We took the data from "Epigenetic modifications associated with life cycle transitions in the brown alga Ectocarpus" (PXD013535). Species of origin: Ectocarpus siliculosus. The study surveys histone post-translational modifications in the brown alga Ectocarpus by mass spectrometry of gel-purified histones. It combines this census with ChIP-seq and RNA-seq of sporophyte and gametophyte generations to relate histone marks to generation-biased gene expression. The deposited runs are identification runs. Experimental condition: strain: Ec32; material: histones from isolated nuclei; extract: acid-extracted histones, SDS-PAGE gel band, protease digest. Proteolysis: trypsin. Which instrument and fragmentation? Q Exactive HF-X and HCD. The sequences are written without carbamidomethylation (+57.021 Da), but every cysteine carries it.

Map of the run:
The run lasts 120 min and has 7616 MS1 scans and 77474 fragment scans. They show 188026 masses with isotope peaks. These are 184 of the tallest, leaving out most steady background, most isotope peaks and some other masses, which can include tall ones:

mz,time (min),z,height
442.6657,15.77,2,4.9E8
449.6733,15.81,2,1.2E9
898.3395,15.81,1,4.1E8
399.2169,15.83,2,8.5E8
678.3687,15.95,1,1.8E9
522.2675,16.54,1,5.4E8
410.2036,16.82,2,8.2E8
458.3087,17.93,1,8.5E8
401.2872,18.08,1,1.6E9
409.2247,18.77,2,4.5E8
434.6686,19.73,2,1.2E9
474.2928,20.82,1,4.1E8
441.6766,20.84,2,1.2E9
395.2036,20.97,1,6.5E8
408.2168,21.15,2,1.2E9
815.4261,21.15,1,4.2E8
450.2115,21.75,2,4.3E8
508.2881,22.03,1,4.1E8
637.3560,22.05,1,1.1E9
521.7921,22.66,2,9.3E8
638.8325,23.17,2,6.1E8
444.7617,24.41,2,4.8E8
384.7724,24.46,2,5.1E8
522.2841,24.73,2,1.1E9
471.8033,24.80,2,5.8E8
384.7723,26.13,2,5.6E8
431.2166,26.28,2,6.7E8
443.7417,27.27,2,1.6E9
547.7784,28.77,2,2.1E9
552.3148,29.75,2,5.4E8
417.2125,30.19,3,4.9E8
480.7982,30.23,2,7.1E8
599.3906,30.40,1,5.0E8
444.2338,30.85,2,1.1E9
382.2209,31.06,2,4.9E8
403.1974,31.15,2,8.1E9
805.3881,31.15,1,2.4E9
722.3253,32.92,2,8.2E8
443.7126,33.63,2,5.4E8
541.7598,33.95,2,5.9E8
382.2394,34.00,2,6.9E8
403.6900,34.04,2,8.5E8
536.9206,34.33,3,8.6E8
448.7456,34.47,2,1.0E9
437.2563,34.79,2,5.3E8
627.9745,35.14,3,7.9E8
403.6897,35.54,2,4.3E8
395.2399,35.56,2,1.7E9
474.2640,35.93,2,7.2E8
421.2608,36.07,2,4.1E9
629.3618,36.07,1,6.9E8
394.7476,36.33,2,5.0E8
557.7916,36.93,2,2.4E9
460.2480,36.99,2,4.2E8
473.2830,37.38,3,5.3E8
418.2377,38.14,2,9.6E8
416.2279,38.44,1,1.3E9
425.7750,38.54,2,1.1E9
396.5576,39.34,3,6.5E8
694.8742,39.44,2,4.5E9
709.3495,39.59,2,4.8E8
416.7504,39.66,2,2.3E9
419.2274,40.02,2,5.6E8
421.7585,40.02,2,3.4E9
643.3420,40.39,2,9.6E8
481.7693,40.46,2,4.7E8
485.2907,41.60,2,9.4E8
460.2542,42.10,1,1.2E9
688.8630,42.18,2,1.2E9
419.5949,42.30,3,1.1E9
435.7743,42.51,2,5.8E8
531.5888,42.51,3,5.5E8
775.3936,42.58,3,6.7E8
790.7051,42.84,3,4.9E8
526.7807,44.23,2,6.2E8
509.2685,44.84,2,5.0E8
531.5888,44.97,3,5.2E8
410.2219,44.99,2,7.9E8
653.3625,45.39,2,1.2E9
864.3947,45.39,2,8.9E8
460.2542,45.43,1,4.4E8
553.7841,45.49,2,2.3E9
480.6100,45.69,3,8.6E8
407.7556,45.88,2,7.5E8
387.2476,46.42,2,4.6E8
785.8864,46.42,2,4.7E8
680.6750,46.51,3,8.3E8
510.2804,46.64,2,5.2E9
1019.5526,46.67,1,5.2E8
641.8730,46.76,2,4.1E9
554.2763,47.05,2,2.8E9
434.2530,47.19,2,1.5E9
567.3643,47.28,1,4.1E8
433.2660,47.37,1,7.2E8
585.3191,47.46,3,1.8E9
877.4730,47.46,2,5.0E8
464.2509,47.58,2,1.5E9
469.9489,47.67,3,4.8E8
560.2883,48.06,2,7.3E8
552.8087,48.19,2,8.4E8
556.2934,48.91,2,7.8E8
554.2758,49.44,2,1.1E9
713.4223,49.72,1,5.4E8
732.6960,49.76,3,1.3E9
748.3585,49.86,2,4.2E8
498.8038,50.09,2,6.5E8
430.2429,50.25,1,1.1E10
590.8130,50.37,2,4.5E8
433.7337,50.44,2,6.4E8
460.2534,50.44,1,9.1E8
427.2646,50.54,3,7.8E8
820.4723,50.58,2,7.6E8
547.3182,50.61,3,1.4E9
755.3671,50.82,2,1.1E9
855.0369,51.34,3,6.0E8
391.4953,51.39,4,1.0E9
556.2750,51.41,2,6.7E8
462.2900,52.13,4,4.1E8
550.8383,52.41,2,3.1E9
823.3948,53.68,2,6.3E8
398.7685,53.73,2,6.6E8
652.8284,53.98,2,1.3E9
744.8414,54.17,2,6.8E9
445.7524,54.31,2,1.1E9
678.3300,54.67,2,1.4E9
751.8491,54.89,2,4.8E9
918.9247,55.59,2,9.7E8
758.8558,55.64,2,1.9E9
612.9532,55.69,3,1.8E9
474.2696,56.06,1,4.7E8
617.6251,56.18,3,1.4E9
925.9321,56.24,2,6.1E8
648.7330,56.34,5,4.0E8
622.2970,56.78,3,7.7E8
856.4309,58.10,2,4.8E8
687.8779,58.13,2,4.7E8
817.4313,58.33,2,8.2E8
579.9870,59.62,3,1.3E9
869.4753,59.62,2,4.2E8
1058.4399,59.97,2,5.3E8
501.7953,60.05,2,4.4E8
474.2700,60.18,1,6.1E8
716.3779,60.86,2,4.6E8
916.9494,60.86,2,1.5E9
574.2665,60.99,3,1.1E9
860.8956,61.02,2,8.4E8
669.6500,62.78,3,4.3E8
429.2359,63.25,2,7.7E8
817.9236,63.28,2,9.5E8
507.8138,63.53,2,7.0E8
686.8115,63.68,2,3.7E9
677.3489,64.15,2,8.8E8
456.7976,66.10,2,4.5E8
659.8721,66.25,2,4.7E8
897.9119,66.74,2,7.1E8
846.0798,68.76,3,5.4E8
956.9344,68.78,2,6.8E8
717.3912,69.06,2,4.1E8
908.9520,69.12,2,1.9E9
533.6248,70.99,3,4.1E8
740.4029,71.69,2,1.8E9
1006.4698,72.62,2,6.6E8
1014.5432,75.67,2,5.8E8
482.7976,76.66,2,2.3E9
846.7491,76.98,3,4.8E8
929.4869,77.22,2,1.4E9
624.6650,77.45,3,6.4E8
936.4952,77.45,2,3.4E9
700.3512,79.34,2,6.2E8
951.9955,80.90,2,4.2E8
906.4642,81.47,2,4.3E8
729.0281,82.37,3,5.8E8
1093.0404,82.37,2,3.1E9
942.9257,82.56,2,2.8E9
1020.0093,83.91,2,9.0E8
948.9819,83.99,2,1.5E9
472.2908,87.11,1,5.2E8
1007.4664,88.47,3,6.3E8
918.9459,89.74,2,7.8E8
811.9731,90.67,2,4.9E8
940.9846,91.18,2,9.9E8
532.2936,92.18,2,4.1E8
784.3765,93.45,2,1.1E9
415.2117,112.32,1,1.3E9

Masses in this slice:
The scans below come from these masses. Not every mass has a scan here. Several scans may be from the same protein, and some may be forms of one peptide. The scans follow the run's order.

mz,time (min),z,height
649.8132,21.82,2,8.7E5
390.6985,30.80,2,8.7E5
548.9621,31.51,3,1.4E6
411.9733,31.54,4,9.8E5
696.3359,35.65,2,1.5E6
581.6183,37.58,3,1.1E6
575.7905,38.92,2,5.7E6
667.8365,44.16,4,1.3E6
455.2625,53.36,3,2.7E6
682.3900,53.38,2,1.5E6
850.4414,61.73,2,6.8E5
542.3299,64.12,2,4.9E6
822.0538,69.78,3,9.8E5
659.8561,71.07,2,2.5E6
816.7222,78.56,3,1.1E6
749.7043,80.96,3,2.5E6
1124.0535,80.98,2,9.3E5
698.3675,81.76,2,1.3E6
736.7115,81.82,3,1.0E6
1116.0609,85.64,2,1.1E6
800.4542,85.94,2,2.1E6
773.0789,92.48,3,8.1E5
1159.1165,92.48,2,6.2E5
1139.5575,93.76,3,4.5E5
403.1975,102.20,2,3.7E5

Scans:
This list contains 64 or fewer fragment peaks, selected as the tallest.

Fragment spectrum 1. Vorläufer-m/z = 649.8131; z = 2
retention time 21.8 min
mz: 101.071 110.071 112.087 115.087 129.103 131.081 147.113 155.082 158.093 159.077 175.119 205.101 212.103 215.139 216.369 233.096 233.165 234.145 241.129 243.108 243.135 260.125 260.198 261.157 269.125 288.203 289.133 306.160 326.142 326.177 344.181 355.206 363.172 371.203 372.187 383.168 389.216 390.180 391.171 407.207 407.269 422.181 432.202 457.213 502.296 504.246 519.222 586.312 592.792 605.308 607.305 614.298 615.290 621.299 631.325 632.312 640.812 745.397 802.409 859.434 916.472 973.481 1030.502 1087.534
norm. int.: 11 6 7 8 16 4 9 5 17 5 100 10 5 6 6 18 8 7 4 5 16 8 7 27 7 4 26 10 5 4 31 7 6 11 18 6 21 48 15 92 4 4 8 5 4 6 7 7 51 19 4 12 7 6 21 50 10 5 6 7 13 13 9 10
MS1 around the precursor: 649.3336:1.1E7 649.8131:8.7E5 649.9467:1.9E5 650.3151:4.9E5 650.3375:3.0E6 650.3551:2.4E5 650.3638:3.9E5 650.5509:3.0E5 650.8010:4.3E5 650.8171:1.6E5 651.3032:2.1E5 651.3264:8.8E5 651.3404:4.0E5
Top hit: GGPGGGGGGGGGGVTAAR
ID confidence: confident, 99%
Source protein: Uncharacterized protein (Esi_0051_0034, D7G3G2)
Annotated peaks: [(112.087, "imm(R-NH3)"), (158.093, "y1-NH3"), (175.119, "y1"), (212.103, "b3"), (241.129, "a4"), (269.125, "b4"), (326.142, "b5"), (383.168, "b6"), (422.181, "b7-H2O"), (592.792, "y16++"), (621.299, "y17++"), (640.812, "prec-H2O++"), (745.397, "y9"), (802.409, "y10"), (859.434, "y11"), (973.481, "y13"), (1030.502, "y14"), (1087.534, "y15")]

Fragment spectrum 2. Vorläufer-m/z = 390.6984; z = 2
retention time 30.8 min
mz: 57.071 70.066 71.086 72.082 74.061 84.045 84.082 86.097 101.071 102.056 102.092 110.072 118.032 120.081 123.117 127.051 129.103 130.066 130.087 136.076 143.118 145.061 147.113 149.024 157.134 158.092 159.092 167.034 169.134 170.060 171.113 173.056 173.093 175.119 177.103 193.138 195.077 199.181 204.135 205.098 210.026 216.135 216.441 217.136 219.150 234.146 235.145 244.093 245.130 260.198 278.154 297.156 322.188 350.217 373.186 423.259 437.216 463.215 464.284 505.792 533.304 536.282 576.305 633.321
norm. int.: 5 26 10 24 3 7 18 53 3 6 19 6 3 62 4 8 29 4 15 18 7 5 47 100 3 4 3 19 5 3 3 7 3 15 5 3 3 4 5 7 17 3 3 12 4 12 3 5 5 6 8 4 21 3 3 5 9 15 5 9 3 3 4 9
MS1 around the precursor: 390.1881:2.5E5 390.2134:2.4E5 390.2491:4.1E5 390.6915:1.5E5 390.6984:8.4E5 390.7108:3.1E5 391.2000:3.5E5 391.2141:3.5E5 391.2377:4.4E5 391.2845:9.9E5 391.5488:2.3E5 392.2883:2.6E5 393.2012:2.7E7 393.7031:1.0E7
Top hit: FGIGGDSK
ID confidence: confident, 99%
Source protein: DNA-(apurinic or apyrimidinic site) endonuclease (Esi_0002_0179, D7FQ59)
Annotated peaks: [(84.082, "imm(K-NH3)"), (86.097, "imm(L/I)"), (120.081, "imm(F)"), (129.103, "y1-H2O"), (130.087, "y1-NH3"), (147.113, "y1"), (177.103, "a2"), (205.098, "b2"), (216.135, "y2-H2O"), (234.146, "y2"), (463.215, "y5"), (576.305, "y6"), (633.321, "y7")]

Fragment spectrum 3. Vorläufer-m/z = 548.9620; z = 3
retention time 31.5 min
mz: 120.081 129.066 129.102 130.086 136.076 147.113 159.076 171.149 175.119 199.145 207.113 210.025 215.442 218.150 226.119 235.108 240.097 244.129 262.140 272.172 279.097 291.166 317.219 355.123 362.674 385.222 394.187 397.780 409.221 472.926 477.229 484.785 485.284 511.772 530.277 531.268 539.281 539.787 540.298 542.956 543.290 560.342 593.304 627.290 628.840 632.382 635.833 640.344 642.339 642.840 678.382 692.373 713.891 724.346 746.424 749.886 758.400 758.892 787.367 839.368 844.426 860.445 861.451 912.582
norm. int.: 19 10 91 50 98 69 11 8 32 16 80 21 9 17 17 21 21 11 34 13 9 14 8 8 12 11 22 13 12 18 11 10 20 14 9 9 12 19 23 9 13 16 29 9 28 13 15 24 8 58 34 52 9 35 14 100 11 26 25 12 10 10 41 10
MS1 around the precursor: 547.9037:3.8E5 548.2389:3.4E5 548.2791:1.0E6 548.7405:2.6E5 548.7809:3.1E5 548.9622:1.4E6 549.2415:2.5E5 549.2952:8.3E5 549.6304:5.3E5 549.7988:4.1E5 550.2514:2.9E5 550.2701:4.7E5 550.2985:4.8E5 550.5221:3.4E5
Top hit: IDRPSARPEYVVDK
ID confidence: confident, 99%
Source protein: PBipA, plastid GTPase BipA/TypA (PBipA, D7FV09)
Annotated peaks: [(129.102, "y1-H2O"), (130.086, "y1-NH3"), (136.076, "imm(Y)"), (147.113, "y1"), (244.129, "y2-H2O"), (262.140, "y2"), (385.222, "b3"), (472.926, "y12+++"), (511.772, "b9++"), (530.277, "y9-NH3++"), (542.956, "prec-H2O+++"), (543.290, "prec-NH3+++"), (593.304, "b10++"), (640.344, "b6"), (642.840, "b11++"), (692.373, "b12++"), (749.886, "b13++")]

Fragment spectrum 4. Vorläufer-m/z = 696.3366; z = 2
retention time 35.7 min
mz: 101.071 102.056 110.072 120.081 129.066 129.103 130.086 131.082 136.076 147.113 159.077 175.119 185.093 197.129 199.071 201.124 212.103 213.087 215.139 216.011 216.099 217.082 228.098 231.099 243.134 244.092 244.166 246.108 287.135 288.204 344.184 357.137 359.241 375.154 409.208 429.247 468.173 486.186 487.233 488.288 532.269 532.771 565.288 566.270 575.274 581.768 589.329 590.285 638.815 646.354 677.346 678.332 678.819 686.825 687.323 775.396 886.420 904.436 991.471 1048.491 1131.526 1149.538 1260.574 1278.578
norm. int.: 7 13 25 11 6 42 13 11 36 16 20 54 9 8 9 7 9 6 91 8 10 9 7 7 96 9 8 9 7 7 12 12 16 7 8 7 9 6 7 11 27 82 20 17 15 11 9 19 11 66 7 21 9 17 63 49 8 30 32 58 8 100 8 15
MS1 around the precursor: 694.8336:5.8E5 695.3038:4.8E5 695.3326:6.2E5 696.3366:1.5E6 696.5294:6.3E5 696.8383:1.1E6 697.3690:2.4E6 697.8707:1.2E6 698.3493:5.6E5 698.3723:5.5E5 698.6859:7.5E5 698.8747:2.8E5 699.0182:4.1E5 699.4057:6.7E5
Top hit: IETGSEEGTEALR
ID confidence: confident, 99%
Source protein: Formylglycine-dependent sulfatase (Esi_0160_0052, D7FLS5)
Annotated peaks: [(102.056, "imm(E)"), (131.082, "int TG-CO"), (159.077, "int TG"), (175.119, "y1"), (199.071, "int SE-H2O"), (213.087, "int ET-H2O"), (215.139, "a2"), (217.082, "int SE"), (228.098, "int TGS-H2O"), (231.099, "int ET"), (243.134, "b2"), (246.108, "int TGS"), (288.204, "y2"), (344.184, "b3"), (359.241, "y3"), (375.154, "int ETGS"), (487.233, "y9-H2O++"), (488.288, "y4"), (566.270, "y11-H2O++"), (575.274, "y11++"), (589.329, "y5"), (646.354, "y6"), (775.396, "y7"), (886.420, "y8-H2O"), (904.436, "y8"), (991.471, "y9"), (1048.491, "y10"), (1131.526, "y11-H2O"), (1149.538, "y11"), (1260.574, "y12-H2O"), (1278.578, "y12")]

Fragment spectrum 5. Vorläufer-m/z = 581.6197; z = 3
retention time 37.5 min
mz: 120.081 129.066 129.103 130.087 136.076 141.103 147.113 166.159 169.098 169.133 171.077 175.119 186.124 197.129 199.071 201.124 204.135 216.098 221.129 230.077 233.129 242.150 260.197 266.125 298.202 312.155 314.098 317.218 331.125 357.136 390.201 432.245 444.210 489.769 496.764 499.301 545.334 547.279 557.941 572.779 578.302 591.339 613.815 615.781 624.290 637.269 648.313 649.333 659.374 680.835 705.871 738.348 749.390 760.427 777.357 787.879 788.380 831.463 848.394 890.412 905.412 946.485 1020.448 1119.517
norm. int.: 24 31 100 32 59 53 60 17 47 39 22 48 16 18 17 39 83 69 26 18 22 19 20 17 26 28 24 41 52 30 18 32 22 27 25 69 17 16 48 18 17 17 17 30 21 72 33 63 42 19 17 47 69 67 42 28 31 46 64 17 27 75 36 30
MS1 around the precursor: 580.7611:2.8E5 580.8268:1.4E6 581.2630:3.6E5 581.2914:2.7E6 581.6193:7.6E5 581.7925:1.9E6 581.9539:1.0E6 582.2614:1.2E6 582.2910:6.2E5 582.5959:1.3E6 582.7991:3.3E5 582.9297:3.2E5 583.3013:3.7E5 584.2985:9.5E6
Top hit: APVDIQVDEEEKGEGK
ID confidence: confident, 99%
Source protein: Formylglycine-dependent sulfatase (Esi_0160_0052, D7FLS5)
Annotated peaks: [(129.103, "y1-H2O"), (130.087, "y1-NH3"), (141.103, "a2"), (147.113, "y1"), (169.098, "b2"), (186.124, "y2-H2O"), (204.135, "y2"), (312.155, "int PVD"), (390.201, "y4"), (444.210, "y8-H2O++"), (557.941, "y15+++"), (615.781, "y11-NH3++"), (624.290, "y11++"), (680.835, "y12++"), (738.348, "y13++"), (787.879, "y14++"), (788.380, "y14++ isotope"), (905.412, "y8"), (1020.448, "y9"), (1119.517, "y10")]
Probably co-isolated: TNDATNLDLGK (2+, m/z 581.29): b2 216.098, y3 317.218, b3 331.125, y4 432.245, y5 545.334, y6 659.374, y8 831.463, y9 946.485

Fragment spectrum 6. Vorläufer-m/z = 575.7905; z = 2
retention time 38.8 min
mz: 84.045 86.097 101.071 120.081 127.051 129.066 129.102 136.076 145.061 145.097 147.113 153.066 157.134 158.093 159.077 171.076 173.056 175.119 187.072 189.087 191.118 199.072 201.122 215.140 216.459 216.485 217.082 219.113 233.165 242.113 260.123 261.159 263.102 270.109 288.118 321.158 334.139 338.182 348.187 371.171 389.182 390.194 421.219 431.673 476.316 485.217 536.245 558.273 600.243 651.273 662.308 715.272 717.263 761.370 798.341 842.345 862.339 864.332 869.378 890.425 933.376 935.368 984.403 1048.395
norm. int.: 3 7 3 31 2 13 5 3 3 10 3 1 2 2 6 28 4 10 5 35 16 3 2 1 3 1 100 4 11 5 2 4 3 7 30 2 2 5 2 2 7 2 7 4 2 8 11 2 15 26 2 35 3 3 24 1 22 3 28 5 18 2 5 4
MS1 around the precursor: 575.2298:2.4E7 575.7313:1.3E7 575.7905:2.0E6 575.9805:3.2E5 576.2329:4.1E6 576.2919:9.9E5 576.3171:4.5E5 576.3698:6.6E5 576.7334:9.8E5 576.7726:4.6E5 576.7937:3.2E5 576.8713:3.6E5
Top hit: FLEVNAENSK
ID confidence: probable, 90%
Source protein: Plastid ribosomal protein S1 (rps1, D7FRA4)
Annotated peaks: [(84.045, "imm(E-H2O)"), (86.097, "imm(L/I)"), (120.081, "imm(F)"), (129.102, "y1-H2O"), (147.113, "y1"), (233.165, "a2"), (261.159, "b2"), (348.187, "y3"), (662.308, "y6"), (761.370, "y7"), (890.425, "y8")]

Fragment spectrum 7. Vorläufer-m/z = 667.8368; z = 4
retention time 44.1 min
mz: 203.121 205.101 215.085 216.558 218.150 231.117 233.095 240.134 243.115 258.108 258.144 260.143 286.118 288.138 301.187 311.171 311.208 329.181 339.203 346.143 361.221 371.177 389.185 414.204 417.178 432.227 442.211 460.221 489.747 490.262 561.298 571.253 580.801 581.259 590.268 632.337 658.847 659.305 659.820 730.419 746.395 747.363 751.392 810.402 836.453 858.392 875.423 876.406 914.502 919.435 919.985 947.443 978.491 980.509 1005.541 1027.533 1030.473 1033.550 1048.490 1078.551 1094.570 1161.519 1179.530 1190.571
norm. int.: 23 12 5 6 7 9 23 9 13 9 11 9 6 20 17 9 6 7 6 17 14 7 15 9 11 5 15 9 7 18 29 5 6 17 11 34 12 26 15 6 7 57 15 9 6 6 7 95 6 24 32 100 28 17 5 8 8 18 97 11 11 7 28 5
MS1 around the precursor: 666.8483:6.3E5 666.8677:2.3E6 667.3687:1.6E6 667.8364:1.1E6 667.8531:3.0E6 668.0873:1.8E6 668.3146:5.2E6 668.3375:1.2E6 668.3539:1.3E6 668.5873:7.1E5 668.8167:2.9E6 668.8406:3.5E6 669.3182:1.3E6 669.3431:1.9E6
Top hit: unknown
Some peaks fit a peptide that may have been co-isolated: GVMTAEDAAESVR (2+, m/z 668.32): b3 288.138, y3 361.221, b4 389.185, b5 460.221, y4 490.262, y5 561.298, y6 632.337, y7 747.363, y8 876.406, y9 947.443, y10 1048.490, y11 1179.530

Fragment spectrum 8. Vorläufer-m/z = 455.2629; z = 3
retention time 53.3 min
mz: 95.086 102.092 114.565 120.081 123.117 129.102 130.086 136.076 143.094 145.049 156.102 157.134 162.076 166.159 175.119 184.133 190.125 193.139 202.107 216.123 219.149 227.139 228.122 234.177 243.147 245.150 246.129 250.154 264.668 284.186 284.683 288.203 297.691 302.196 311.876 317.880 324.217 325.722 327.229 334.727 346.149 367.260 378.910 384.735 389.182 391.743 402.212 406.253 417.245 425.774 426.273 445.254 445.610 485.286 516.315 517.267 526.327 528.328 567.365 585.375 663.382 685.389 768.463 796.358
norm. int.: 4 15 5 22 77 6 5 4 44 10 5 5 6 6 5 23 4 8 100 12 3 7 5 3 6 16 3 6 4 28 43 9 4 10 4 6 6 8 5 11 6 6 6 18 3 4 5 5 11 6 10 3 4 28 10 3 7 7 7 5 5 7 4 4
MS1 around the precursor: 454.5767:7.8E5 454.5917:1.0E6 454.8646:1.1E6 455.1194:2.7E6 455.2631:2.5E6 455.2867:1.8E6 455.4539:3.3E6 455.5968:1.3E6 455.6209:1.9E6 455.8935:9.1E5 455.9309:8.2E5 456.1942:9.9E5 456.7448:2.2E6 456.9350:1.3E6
Top hit: AIKPYGAFVEIR
ID confidence: probable, 90%
Source protein: Plastid ribosomal protein S1 (rps1, D7FRA4)
Annotated peaks: [(120.081, "imm(F)"), (136.076, "imm(Y)"), (157.134, "a2"), (175.119, "y1"), (288.203, "y2"), (417.245, "y3"), (516.315, "y4"), (663.382, "y5")]

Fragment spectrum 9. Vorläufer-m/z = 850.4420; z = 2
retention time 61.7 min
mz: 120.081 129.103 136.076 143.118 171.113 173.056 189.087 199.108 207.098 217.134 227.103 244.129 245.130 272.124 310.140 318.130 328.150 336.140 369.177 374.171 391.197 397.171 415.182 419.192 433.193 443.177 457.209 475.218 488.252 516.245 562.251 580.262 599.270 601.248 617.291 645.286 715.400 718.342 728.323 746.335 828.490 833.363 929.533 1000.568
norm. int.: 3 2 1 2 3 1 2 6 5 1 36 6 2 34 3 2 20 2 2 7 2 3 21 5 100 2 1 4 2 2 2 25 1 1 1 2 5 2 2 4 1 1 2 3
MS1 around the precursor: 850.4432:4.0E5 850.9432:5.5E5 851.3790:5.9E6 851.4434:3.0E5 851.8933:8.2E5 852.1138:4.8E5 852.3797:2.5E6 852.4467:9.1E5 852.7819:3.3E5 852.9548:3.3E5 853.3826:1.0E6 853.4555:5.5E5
Top hit: AVADEDVATLPLEQTK
ID confidence: probable, 90%
Source protein: PBipA, plastid GTPase BipA/TypA (PBipA, D7FV09)
Annotated peaks: [(129.103, "y1-H2O"), (143.118, "a2"), (171.113, "b2"), (601.248, "b6"), (715.400, "y6"), (828.490, "y7"), (929.533, "y8"), (1000.568, "y9")]

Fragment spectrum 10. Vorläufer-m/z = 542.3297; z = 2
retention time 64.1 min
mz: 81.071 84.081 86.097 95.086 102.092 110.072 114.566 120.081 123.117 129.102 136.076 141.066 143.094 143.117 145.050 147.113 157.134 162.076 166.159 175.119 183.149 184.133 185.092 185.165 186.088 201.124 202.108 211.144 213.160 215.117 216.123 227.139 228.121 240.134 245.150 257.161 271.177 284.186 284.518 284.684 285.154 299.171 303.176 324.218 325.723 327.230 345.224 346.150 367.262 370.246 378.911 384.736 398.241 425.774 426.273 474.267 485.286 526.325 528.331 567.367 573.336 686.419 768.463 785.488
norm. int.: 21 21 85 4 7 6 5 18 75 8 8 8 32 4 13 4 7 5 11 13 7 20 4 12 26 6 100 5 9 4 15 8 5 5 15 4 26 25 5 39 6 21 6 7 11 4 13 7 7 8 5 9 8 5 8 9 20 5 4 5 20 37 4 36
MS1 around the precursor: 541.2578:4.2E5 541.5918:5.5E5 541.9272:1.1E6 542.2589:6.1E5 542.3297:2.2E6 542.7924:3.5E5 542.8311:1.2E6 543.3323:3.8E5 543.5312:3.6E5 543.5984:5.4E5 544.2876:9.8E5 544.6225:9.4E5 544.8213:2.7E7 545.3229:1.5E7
Top hit: GGAIVLVEGLR
ID confidence: confident, 99%
Source protein: Plastid ribosomal protein S1 (rps1, D7FRA4)
Annotated peaks: [(86.097, "imm(L/I)"), (175.119, "y1"), (186.088, "b3"), (271.177, "y2-NH3"), (299.171, "b4"), (345.224, "y3"), (370.246, "a5"), (384.736, "y7-NH3++"), (398.241, "b5"), (474.267, "y4"), (573.336, "y5"), (686.419, "y6"), (768.463, "y7-NH3"), (785.488, "y7")]

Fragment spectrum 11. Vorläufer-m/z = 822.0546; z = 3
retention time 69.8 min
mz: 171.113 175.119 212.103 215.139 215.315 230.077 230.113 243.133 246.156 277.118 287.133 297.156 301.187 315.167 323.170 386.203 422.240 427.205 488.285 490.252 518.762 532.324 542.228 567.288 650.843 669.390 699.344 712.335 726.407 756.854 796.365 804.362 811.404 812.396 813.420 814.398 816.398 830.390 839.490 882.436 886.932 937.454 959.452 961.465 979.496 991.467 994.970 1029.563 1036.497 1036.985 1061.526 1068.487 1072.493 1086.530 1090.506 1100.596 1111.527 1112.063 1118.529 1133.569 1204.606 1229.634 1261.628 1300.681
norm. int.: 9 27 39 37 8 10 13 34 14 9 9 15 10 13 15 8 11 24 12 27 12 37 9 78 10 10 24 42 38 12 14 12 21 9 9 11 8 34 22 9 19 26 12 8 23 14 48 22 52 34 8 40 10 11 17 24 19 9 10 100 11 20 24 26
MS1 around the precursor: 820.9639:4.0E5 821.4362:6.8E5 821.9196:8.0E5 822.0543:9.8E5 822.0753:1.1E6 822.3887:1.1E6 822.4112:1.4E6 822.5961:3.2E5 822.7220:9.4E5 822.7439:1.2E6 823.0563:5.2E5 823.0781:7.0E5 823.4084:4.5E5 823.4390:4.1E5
Top hit: GTAVM[Oxidation]DTIFDSYRPYAGDIEAR
ID confidence: confident, 99%
Source protein: PBipA, plastid GTPase BipA/TypA (PBipA, D7FV09)
Annotated peaks: [(175.119, "y1"), (212.103, "b3-H2O"), (230.113, "b3"), (246.156, "y2"), (488.285, "y4"), (699.344, "y12++"), (756.854, "y13++"), (830.390, "y14++"), (886.932, "y15++"), (937.454, "y16++"), (994.970, "y17++"), (1068.487, "y18++"), (1090.506, "b11-CH4SO")]

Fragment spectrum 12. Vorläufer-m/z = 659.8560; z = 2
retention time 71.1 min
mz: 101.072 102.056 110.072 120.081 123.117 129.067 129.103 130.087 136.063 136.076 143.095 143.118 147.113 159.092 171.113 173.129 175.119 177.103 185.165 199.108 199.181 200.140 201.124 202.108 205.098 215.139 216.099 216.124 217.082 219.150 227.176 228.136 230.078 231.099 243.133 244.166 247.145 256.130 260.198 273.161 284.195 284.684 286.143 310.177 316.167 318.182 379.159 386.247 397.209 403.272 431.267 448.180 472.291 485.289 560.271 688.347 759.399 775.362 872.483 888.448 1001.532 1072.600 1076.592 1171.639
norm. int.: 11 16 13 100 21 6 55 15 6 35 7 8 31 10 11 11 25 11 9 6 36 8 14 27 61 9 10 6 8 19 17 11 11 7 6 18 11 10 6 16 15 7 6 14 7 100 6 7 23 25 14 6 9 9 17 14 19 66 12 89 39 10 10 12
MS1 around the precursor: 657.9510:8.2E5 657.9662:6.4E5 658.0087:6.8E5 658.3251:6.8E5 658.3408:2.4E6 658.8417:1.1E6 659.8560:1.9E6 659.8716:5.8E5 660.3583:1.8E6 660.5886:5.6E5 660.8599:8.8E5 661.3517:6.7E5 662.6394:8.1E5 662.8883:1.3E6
Top hit: FGLILSQYSYK
ID confidence: confident, 99%
Source protein: Chloroplast 30S ribosomal protein S1 (rps1, D1J709)
Annotated peaks: [(101.072, "imm(Q)"), (120.081, "imm(F)"), (129.103, "y1-H2O"), (130.087, "y1-NH3"), (136.076, "imm(Y)"), (143.118, "int GL-CO"), (147.113, "y1"), (171.113, "int GL"), (173.129, "int LS-CO"), (177.103, "a2"), (199.181, "int LI-CO"), (201.124, "int LS"), (205.098, "b2"), (216.099, "int SQ"), (227.176, "int LI"), (310.177, "y2"), (318.182, "b3"), (379.159, "int SQY"), (397.209, "y3"), (403.272, "a4"), (431.267, "b4"), (560.271, "y4"), (775.362, "y6"), (888.448, "y7"), (1001.532, "y8"), (1171.639, "y10")]

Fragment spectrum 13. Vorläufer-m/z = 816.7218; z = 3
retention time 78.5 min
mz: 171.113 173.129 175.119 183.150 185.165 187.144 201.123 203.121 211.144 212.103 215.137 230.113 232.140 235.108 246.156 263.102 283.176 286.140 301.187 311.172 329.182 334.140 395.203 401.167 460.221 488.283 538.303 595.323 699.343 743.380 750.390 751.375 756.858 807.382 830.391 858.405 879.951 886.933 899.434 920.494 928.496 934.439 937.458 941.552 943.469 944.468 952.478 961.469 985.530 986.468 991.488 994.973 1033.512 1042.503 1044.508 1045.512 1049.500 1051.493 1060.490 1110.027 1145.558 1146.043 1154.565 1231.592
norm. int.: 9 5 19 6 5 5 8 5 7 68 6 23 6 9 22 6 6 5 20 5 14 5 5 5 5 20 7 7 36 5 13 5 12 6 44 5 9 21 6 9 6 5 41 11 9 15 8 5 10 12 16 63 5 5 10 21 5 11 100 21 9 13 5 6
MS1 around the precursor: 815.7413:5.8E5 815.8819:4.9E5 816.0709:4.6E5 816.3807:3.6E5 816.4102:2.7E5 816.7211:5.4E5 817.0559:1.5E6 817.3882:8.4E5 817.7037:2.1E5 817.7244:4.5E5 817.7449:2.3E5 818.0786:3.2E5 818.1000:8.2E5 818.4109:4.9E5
Against scan 11, this peptide measures about 16.00 Da lighter. Shared peaks include scan 11's y2, y4, y12++, y13++, y14++, y15++, y16++ and y17++. Moved by the same mass, divided by the ion's charge: scan 11's y18++ to 1060.490.
Top hit: GTAVMDTIFDSYRPYAGDIEAR
ID confidence: confident, 99%
Source protein: PBipA, plastid GTPase BipA/TypA (PBipA, D7FV09)
Annotated peaks: [(171.113, "int AV"), (175.119, "y1"), (187.144, "int TI-CO"), (212.103, "b3-H2O"), (215.137, "int TI"), (230.113, "b3"), (235.108, "int YA"), (246.156, "y2"), (263.102, "int FD"), (286.140, "int GDI"), (301.187, "a4"), (311.172, "b4-H2O"), (329.182, "b4"), (460.221, "b5"), (488.283, "y4"), (699.343, "y12++"), (756.858, "y13++"), (830.391, "y14++"), (886.933, "y15++"), (937.458, "y16++"), (991.488, "y9"), (994.973, "y17++"), (1060.490, "y18++"), (1110.027, "y19++")]

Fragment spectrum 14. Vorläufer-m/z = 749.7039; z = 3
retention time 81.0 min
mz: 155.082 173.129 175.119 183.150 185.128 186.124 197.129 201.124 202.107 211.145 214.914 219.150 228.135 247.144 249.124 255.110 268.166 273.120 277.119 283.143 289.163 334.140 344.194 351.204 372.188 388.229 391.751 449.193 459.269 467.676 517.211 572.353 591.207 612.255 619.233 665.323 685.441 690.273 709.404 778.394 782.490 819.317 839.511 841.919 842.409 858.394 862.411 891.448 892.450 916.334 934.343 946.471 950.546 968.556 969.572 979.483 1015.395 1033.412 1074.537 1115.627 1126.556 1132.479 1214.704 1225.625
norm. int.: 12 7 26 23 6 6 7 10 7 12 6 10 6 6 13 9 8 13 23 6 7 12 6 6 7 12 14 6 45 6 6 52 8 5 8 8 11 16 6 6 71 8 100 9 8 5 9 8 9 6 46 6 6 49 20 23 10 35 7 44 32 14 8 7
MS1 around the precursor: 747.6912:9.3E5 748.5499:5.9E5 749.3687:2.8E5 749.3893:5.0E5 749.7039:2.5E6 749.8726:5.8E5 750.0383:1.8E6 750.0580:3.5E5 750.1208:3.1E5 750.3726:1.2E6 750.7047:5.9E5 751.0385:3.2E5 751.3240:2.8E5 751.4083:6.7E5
Top hit: VEDM[Oxidation]QAEDVVFEGPIIAVNR
ID confidence: confident, 99%
Source protein: Plastid ribosomal protein S1 (rps1, D7FRA4)
Annotated peaks: [(155.082, "int GP"), (175.119, "y1"), (183.150, "int PI-CO"), (185.128, "int IA"), (201.124, "a2"), (211.145, "int PI"), (219.150, "int VF-CO"), (247.144, "int VF"), (249.124, "int FE-CO"), (268.166, "int GPI"), (277.119, "int FE"), (289.163, "y2"), (334.140, "int FEG"), (388.229, "y3"), (391.751, "y7++"), (459.269, "y4"), (572.353, "y5"), (619.233, "b5"), (685.441, "y6"), (690.273, "b6"), (782.490, "y7"), (819.317, "b7"), (839.511, "y8"), (916.334, "b8-H2O"), (934.343, "b8"), (950.546, "y9-H2O"), (968.556, "y9"), (1015.395, "b9-H2O"), (1033.412, "b9"), (1074.537, "y19++"), (1115.627, "y10"), (1132.479, "b10"), (1214.704, "y11")]

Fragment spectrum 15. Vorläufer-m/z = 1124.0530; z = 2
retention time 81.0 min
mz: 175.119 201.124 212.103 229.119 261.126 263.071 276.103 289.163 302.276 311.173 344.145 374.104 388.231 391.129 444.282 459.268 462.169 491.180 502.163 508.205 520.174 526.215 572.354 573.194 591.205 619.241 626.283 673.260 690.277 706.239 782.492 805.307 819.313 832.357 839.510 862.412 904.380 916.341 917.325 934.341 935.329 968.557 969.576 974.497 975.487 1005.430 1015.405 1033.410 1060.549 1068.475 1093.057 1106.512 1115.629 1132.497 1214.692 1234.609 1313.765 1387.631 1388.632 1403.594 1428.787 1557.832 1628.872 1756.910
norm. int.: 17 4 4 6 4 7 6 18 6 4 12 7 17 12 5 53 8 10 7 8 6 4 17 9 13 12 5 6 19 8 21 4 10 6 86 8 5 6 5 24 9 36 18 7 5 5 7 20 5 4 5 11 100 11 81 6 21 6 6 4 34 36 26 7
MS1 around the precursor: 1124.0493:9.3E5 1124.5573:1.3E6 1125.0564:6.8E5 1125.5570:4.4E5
The same neutral mass as scan 14, in a different charge state and at about the same time. Recurring here: that scan's y3, y4, y5, y7, y8, y9, y10 and y11.
Top hit: VEDM[Oxidation]QAEDVVFEGPIIAVNR
ID confidence: confident, 99%
Source protein: Plastid ribosomal protein S1 (rps1, D7FRA4)
Annotated peaks: [(175.119, "y1"), (201.124, "a2"), (229.119, "b2"), (263.071, "int DM[Oxidation]"), (276.103, "int M[Oxidation]Q"), (289.163, "y2"), (344.145, "b3"), (388.231, "y3"), (391.129, "int DM[Oxidation]Q"), (459.268, "y4"), (462.169, "int DM[Oxidation]QA"), (491.180, "b4"), (520.174, "int EDM[Oxidation]Q"), (572.354, "y5"), (619.241, "b5"), (626.283, "b6-CH4SO"), (673.260, "b6-NH3"), (690.277, "b6"), (782.492, "y7"), (819.313, "b7"), (839.510, "y8"), (916.341, "b8-H2O"), (917.325, "b8-NH3"), (934.341, "b8"), (968.557, "y9"), (1015.405, "b9-H2O"), (1033.410, "b9"), (1115.629, "y10"), (1132.497, "b10"), (1214.692, "y11"), (1313.765, "y12"), (1428.787, "y13"), (1557.832, "y14"), (1628.872, "y15"), (1756.910, "y16")]

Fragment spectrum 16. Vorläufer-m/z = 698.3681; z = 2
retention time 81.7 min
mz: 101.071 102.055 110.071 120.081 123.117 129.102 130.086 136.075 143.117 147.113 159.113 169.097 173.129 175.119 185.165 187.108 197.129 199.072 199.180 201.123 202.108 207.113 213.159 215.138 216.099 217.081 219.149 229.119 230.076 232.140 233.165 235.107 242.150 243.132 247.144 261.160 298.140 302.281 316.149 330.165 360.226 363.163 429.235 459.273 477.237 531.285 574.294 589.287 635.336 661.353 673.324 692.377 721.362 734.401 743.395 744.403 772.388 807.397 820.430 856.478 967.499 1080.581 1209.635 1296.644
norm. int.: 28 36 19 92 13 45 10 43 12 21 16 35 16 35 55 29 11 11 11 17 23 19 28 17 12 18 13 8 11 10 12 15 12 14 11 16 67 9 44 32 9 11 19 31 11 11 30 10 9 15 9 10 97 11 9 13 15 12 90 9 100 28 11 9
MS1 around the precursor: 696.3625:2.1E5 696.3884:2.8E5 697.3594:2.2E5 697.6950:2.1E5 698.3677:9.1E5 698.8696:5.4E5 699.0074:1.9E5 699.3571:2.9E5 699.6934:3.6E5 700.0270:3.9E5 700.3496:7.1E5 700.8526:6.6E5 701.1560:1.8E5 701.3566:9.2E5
Top hit: VSELFVFDNLGR
ID confidence: confident, 99%
Source protein: PBipA, plastid GTPase BipA/TypA (PBipA, D7FV09)
Annotated peaks: [(102.055, "imm(E)"), (120.081, "imm(F)"), (159.113, "a2"), (169.097, "b2-H2O"), (175.119, "y1"), (187.108, "b2"), (199.072, "int SE-H2O"), (215.138, "int EL-CO"), (217.081, "int SE"), (219.149, "int FV-CO"), (230.076, "int DN"), (232.140, "y2"), (233.165, "int LF-CO"), (243.132, "int EL"), (247.144, "int FV"), (261.160, "int LF"), (298.140, "b3-H2O"), (316.149, "b3"), (330.165, "int SEL"), (360.226, "int LFV"), (429.235, "b4"), (477.237, "int SELF"), (574.294, "y5"), (721.362, "y6"), (820.430, "y7"), (967.499, "y8"), (1080.581, "y9"), (1209.635, "y10")]

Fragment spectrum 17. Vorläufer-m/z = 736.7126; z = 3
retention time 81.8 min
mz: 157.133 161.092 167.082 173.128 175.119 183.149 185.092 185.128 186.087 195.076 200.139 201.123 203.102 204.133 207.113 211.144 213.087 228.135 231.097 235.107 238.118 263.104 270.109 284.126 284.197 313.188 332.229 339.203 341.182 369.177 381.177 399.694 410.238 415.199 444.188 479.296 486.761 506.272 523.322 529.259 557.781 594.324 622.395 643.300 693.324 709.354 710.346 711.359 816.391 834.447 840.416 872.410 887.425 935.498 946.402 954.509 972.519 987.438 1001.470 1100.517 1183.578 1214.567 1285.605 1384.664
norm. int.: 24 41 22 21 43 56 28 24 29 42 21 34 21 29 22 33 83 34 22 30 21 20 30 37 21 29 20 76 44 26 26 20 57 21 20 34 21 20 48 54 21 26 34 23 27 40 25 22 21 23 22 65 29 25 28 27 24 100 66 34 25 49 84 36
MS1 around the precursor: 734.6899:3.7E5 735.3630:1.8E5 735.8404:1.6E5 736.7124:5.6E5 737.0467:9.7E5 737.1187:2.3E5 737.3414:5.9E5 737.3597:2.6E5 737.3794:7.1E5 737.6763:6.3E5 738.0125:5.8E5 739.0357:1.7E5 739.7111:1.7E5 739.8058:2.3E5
Top hit: ETAPLQALVANIDYDDFKGK
ID confidence: confident, 99%
Source protein: PBipA, plastid GTPase BipA/TypA (PBipA, D7FV09)
Annotated peaks: [(203.102, "a2"), (204.133, "y2"), (213.087, "b2-H2O"), (231.097, "b2"), (284.126, "b3-H2O"), (284.197, "int ALV"), (313.188, "int LQA"), (332.229, "y3"), (339.203, "int PLQ"), (381.177, "b4-H2O"), (410.238, "int APLQ"), (479.296, "y4"), (523.322, "int PLQAL"), (594.324, "y5"), (643.300, "y11++"), (709.354, "y6"), (711.359, "b7"), (840.416, "y15-NH3++"), (872.410, "y7"), (987.438, "y8"), (1100.517, "y9"), (1214.567, "y10"), (1285.605, "y11"), (1384.664, "y12")]

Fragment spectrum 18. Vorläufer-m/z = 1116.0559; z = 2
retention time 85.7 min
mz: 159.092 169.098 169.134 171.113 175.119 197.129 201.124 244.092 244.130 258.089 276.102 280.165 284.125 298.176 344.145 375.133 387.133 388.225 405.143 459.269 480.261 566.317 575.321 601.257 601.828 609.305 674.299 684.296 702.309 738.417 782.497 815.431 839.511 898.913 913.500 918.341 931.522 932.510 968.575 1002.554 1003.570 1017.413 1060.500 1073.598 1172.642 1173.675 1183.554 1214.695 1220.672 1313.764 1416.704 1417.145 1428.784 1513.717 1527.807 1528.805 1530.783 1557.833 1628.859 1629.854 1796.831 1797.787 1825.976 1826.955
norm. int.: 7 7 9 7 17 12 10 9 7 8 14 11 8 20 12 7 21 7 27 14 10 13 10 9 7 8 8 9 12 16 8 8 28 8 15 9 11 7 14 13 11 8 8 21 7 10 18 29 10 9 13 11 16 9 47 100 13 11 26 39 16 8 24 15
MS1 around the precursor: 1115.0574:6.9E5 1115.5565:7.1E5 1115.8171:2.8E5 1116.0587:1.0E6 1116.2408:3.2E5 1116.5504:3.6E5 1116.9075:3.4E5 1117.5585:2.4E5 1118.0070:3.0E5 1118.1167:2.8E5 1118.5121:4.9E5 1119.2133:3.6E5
Compared with scan 14, the neutral mass is about 15.99 Da lighter. Shared peaks include that scan's y1, y3, y4, y7, y8 and y11. Shifted by that mass: scan 14's b8 to 918.341, b9 to 1017.413.
Top hit: VEDMQAEDVVFEGPIIAVNR
ID confidence: confident, 99%
Source protein: Plastid ribosomal protein S1 (rps1, D7FRA4)
Annotated peaks: [(175.119, "y1"), (201.124, "a2"), (284.125, "int EGP"), (344.145, "b3"), (375.133, "int DMQ"), (388.225, "y3"), (459.269, "y4"), (782.497, "y7"), (839.511, "y8"), (918.341, "b8"), (1017.413, "b9"), (1214.695, "y11"), (1313.764, "y12"), (1428.784, "y13"), (1557.833, "y14"), (1628.859, "y15"), (1629.854, "y15 isotope")]

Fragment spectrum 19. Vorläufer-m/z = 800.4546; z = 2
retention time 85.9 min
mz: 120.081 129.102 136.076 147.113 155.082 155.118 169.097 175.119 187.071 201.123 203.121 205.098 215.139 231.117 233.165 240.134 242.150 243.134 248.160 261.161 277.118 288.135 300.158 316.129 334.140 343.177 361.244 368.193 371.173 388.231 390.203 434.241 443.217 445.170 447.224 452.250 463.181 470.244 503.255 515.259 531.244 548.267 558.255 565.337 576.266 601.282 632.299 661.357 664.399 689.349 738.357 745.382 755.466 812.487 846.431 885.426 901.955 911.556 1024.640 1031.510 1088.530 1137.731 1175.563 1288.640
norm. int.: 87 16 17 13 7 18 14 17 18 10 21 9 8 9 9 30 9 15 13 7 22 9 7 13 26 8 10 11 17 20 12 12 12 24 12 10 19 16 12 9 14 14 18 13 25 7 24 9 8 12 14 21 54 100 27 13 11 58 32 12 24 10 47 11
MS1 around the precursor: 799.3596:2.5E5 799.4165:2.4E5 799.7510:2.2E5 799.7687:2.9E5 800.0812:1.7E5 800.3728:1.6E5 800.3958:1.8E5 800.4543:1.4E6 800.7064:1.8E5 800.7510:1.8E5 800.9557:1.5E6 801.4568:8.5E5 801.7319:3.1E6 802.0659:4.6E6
Top hit: EGFELLVGPPTVITK
ID confidence: confident, 99%
Source protein: PBipA, plastid GTPase BipA/TypA (PBipA, D7FV09)
Annotated peaks: [(120.081, "imm(F)"), (129.102, "y1-H2O"), (147.113, "y1"), (155.082, "int GP"), (187.071, "b2"), (201.123, "int TV"), (205.098, "int GF"), (215.139, "int IT"), (243.134, "int EL"), (248.160, "y2"), (277.118, "int FE"), (316.129, "b3-H2O"), (334.140, "b3"), (361.244, "y3"), (390.203, "int FEL"), (445.170, "b4-H2O"), (447.224, "int GFEL"), (463.181, "b4"), (548.267, "a5"), (558.255, "b5-H2O"), (576.266, "b5"), (661.357, "a6"), (689.349, "b6"), (755.466, "y7"), (812.487, "y8"), (911.556, "y9"), (1024.640, "y10"), (1137.731, "y11")]

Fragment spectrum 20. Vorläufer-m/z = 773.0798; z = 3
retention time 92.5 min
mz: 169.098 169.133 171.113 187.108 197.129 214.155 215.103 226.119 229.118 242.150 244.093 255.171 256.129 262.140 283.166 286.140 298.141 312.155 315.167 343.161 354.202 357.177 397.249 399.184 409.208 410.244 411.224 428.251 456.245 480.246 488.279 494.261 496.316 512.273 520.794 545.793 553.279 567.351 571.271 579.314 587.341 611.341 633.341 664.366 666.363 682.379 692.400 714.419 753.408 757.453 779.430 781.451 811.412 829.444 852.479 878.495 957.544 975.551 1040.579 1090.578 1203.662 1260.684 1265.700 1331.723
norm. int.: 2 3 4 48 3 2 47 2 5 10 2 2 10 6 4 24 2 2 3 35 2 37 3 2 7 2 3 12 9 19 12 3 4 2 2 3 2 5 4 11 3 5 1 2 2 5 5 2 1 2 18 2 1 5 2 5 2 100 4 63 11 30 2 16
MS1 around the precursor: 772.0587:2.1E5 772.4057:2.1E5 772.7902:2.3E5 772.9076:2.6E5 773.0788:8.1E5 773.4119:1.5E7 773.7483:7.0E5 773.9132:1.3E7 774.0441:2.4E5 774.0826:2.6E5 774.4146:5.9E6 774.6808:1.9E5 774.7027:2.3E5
Top hit: YGLQYSVIQPGAPWGLPLTEK
ID confidence: probable, 90%
Source protein: Formylglycine-dependent sulfatase (Esi_0160_0052, D7FLS5)
Annotated peaks: [(512.273, "y9-NH3++"), (520.794, "y9++"), (587.341, "y5"), (633.341, "y12++"), (757.453, "y7"), (811.412, "b7"), (1040.579, "y9"), (1265.700, "y12")]

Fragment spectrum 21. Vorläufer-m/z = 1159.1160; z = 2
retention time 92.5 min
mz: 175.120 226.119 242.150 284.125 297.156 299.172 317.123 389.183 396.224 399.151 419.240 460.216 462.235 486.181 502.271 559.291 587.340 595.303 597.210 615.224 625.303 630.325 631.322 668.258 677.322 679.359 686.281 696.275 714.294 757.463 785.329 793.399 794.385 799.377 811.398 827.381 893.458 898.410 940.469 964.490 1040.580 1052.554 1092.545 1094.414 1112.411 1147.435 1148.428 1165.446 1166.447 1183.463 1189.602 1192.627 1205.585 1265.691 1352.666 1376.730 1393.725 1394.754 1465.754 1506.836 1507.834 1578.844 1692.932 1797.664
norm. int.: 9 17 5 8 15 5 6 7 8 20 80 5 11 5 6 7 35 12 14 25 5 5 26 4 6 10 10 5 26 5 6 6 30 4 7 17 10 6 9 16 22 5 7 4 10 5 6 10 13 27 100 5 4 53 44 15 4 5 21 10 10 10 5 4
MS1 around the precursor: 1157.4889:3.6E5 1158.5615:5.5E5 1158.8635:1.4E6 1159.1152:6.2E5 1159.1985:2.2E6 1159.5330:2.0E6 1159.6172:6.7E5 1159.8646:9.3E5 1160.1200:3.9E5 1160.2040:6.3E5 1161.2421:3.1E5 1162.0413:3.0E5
Same neutral mass as scan 20, in a different charge state and at about the same time. Shared peaks include scan 20's b7, y5, y9 and y12.
Top hit: YGLQYSVIQPGAPWGLPLTEK
ID confidence: probable, 90%
Source protein: Formylglycine-dependent sulfatase (Esi_0160_0052, D7FLS5)
Annotated peaks: [(226.119, "int PGA"), (299.172, "int GLQ"), (396.224, "int IQPG"), (462.235, "b4"), (587.340, "y5"), (625.303, "b5"), (811.398, "b7"), (1040.580, "y9"), (1189.602, "b11-NH3"), (1265.691, "y12"), (1376.730, "y13-NH3"), (1506.836, "y14"), (1507.834, "y14 isotope"), (1692.932, "y16")]

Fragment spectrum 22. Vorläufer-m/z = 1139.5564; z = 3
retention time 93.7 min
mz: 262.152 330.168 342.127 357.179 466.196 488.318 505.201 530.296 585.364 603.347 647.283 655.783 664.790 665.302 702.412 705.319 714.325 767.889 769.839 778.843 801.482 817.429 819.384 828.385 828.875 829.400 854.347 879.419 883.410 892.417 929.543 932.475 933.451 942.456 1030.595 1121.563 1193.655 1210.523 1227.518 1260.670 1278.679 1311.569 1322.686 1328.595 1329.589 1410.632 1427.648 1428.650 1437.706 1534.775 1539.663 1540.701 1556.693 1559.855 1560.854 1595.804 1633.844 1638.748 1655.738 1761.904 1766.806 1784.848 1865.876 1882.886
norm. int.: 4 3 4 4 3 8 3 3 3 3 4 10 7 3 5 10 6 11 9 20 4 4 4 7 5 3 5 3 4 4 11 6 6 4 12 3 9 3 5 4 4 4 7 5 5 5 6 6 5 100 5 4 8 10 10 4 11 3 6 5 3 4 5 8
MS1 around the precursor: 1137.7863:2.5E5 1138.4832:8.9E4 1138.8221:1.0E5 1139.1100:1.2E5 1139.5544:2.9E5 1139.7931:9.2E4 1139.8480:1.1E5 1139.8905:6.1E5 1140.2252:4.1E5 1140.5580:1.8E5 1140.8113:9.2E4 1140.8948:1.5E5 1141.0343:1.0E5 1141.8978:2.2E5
Top hit: QVDGSTHEPFETVEVQVPDEYTGAVVDLLSR
ID confidence: confident, 99%
Source protein: PBipA, plastid GTPase BipA/TypA (PBipA, D7FV09)
Annotated peaks: [(262.152, "y2"), (330.168, "int ETV"), (342.127, "int PDE"), (357.179, "int EVQ"), (488.318, "y4"), (603.347, "y5"), (655.783, "b12-H2O++"), (664.790, "b12++"), (702.412, "y6"), (705.319, "b13-H2O++"), (714.325, "b13++"), (767.889, "y14++"), (769.839, "b14-H2O++"), (778.843, "b14++"), (801.482, "y7"), (817.429, "y15++"), (819.384, "b15-H2O++"), (828.385, "b15++"), (883.410, "b16-H2O++"), (892.417, "b16++"), (929.543, "y9"), (1030.595, "y10"), (1193.655, "y11"), (1210.523, "b11-NH3"), (1227.518, "b11"), (1311.569, "b12-NH3"), (1322.686, "y12"), (1328.595, "b12"), (1329.589, "b12 isotope"), (1410.632, "b13-NH3"), (1427.648, "b13"), (1428.650, "b13 isotope"), (1437.706, "y13"), (1534.775, "y14"), (1539.663, "b14-NH3"), (1556.693, "b14"), (1633.844, "y15"), (1638.748, "b15-NH3"), (1655.738, "b15"), (1761.904, "y16"), (1766.806, "b16-NH3"), (1865.876, "b17-NH3"), (1882.886, "b17")]

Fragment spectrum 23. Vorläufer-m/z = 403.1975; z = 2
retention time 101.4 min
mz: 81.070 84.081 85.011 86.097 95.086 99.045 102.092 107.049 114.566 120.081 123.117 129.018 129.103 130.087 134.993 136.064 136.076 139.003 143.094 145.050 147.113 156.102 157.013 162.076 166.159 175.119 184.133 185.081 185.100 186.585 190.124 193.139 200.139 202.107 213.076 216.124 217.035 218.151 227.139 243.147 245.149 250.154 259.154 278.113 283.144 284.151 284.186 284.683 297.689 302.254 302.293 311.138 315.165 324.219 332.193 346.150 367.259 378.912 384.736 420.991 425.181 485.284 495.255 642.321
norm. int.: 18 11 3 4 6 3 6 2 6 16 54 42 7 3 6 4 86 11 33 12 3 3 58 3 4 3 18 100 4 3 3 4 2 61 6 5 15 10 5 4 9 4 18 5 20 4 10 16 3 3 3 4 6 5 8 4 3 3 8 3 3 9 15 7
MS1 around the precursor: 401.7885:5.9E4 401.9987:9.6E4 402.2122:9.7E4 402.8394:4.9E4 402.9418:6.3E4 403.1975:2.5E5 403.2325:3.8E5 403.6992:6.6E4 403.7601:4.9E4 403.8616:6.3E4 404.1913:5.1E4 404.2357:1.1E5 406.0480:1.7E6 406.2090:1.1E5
Top hit: no confident match

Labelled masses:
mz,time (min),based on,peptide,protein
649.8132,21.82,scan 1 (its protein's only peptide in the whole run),GGPGGGGGGGGGGVTAAR,Uncharacterized protein (D7G3G2) (rests on one peptide)
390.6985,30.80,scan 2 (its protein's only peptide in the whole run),FGIGGDSK,DNA-(apurinic or apyrimidinic site) endonuclease (D7FQ59) (rests on one peptide)
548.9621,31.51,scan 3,IDRPSARPEYVVDK,PBipA
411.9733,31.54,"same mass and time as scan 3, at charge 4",IDRPSARPEYVVDK,PBipA
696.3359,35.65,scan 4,IETGSEEGTEALR,Formylglycine-dependent sulfatase (D7FLS5)
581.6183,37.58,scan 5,APVDIQVDEEEKGEGK,Formylglycine-dependent sulfatase (D7FLS5)
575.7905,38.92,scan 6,FLEVNAENSK,rps1
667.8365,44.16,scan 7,unlabelled,-
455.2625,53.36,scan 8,AIKPYGAFVEIR,rps1
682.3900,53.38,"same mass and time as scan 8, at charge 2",AIKPYGAFVEIR,rps1
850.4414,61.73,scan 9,AVADEDVATLPLEQTK,PBipA
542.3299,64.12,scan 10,GGAIVLVEGLR,rps1
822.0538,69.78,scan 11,GTAVM[Oxidation]DTIFDSYRPYAGDIEAR,PBipA
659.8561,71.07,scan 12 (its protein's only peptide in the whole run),FGLILSQYSYK,rps1 (rests on one peptide)
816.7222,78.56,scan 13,GTAVMDTIFDSYRPYAGDIEAR,PBipA
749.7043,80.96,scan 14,VEDM[Oxidation]QAEDVVFEGPIIAVNR,rps1
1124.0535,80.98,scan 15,VEDM[Oxidation]QAEDVVFEGPIIAVNR,rps1
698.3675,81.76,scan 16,VSELFVFDNLGR,PBipA
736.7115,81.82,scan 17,ETAPLQALVANIDYDDFKGK,PBipA
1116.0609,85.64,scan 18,VEDMQAEDVVFEGPIIAVNR,rps1
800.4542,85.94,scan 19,EGFELLVGPPTVITK,PBipA
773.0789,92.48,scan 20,YGLQYSVIQPGAPWGLPLTEK,Formylglycine-dependent sulfatase (D7FLS5)
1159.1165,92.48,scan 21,YGLQYSVIQPGAPWGLPLTEK,Formylglycine-dependent sulfatase (D7FLS5)
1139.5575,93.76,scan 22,QVDGSTHEPFETVEVQVPDEYTGAVVDLLSR,PBipA
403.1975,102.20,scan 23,unlabelled,-

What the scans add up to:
- Scans 3, 9, 11, 13, 16, 17, 19 and 22: 7 peptides of PBipA, plastid GTPase BipA/TypA (PBipA, D7FV09). These scans cover residues 76-91, 178-191, 248-267, 298-309, 423-468 and 512-533 of its 647 residues.
- Scans 4, 5, 20 and 21: 3 peptides of Formylglycine-dependent sulfatase (Esi_0160_0052, D7FLS5). These scans cover residues 103-118, 195-215 and 389-401 of its 706 residues.
- Scans 6, 8, 10, 14, 15 and 18: 4 peptides of Plastid ribosomal protein S1 (rps1, D7FRA4). These scans cover residues 203-233, 259-268 and 297-308 of its 441 residues.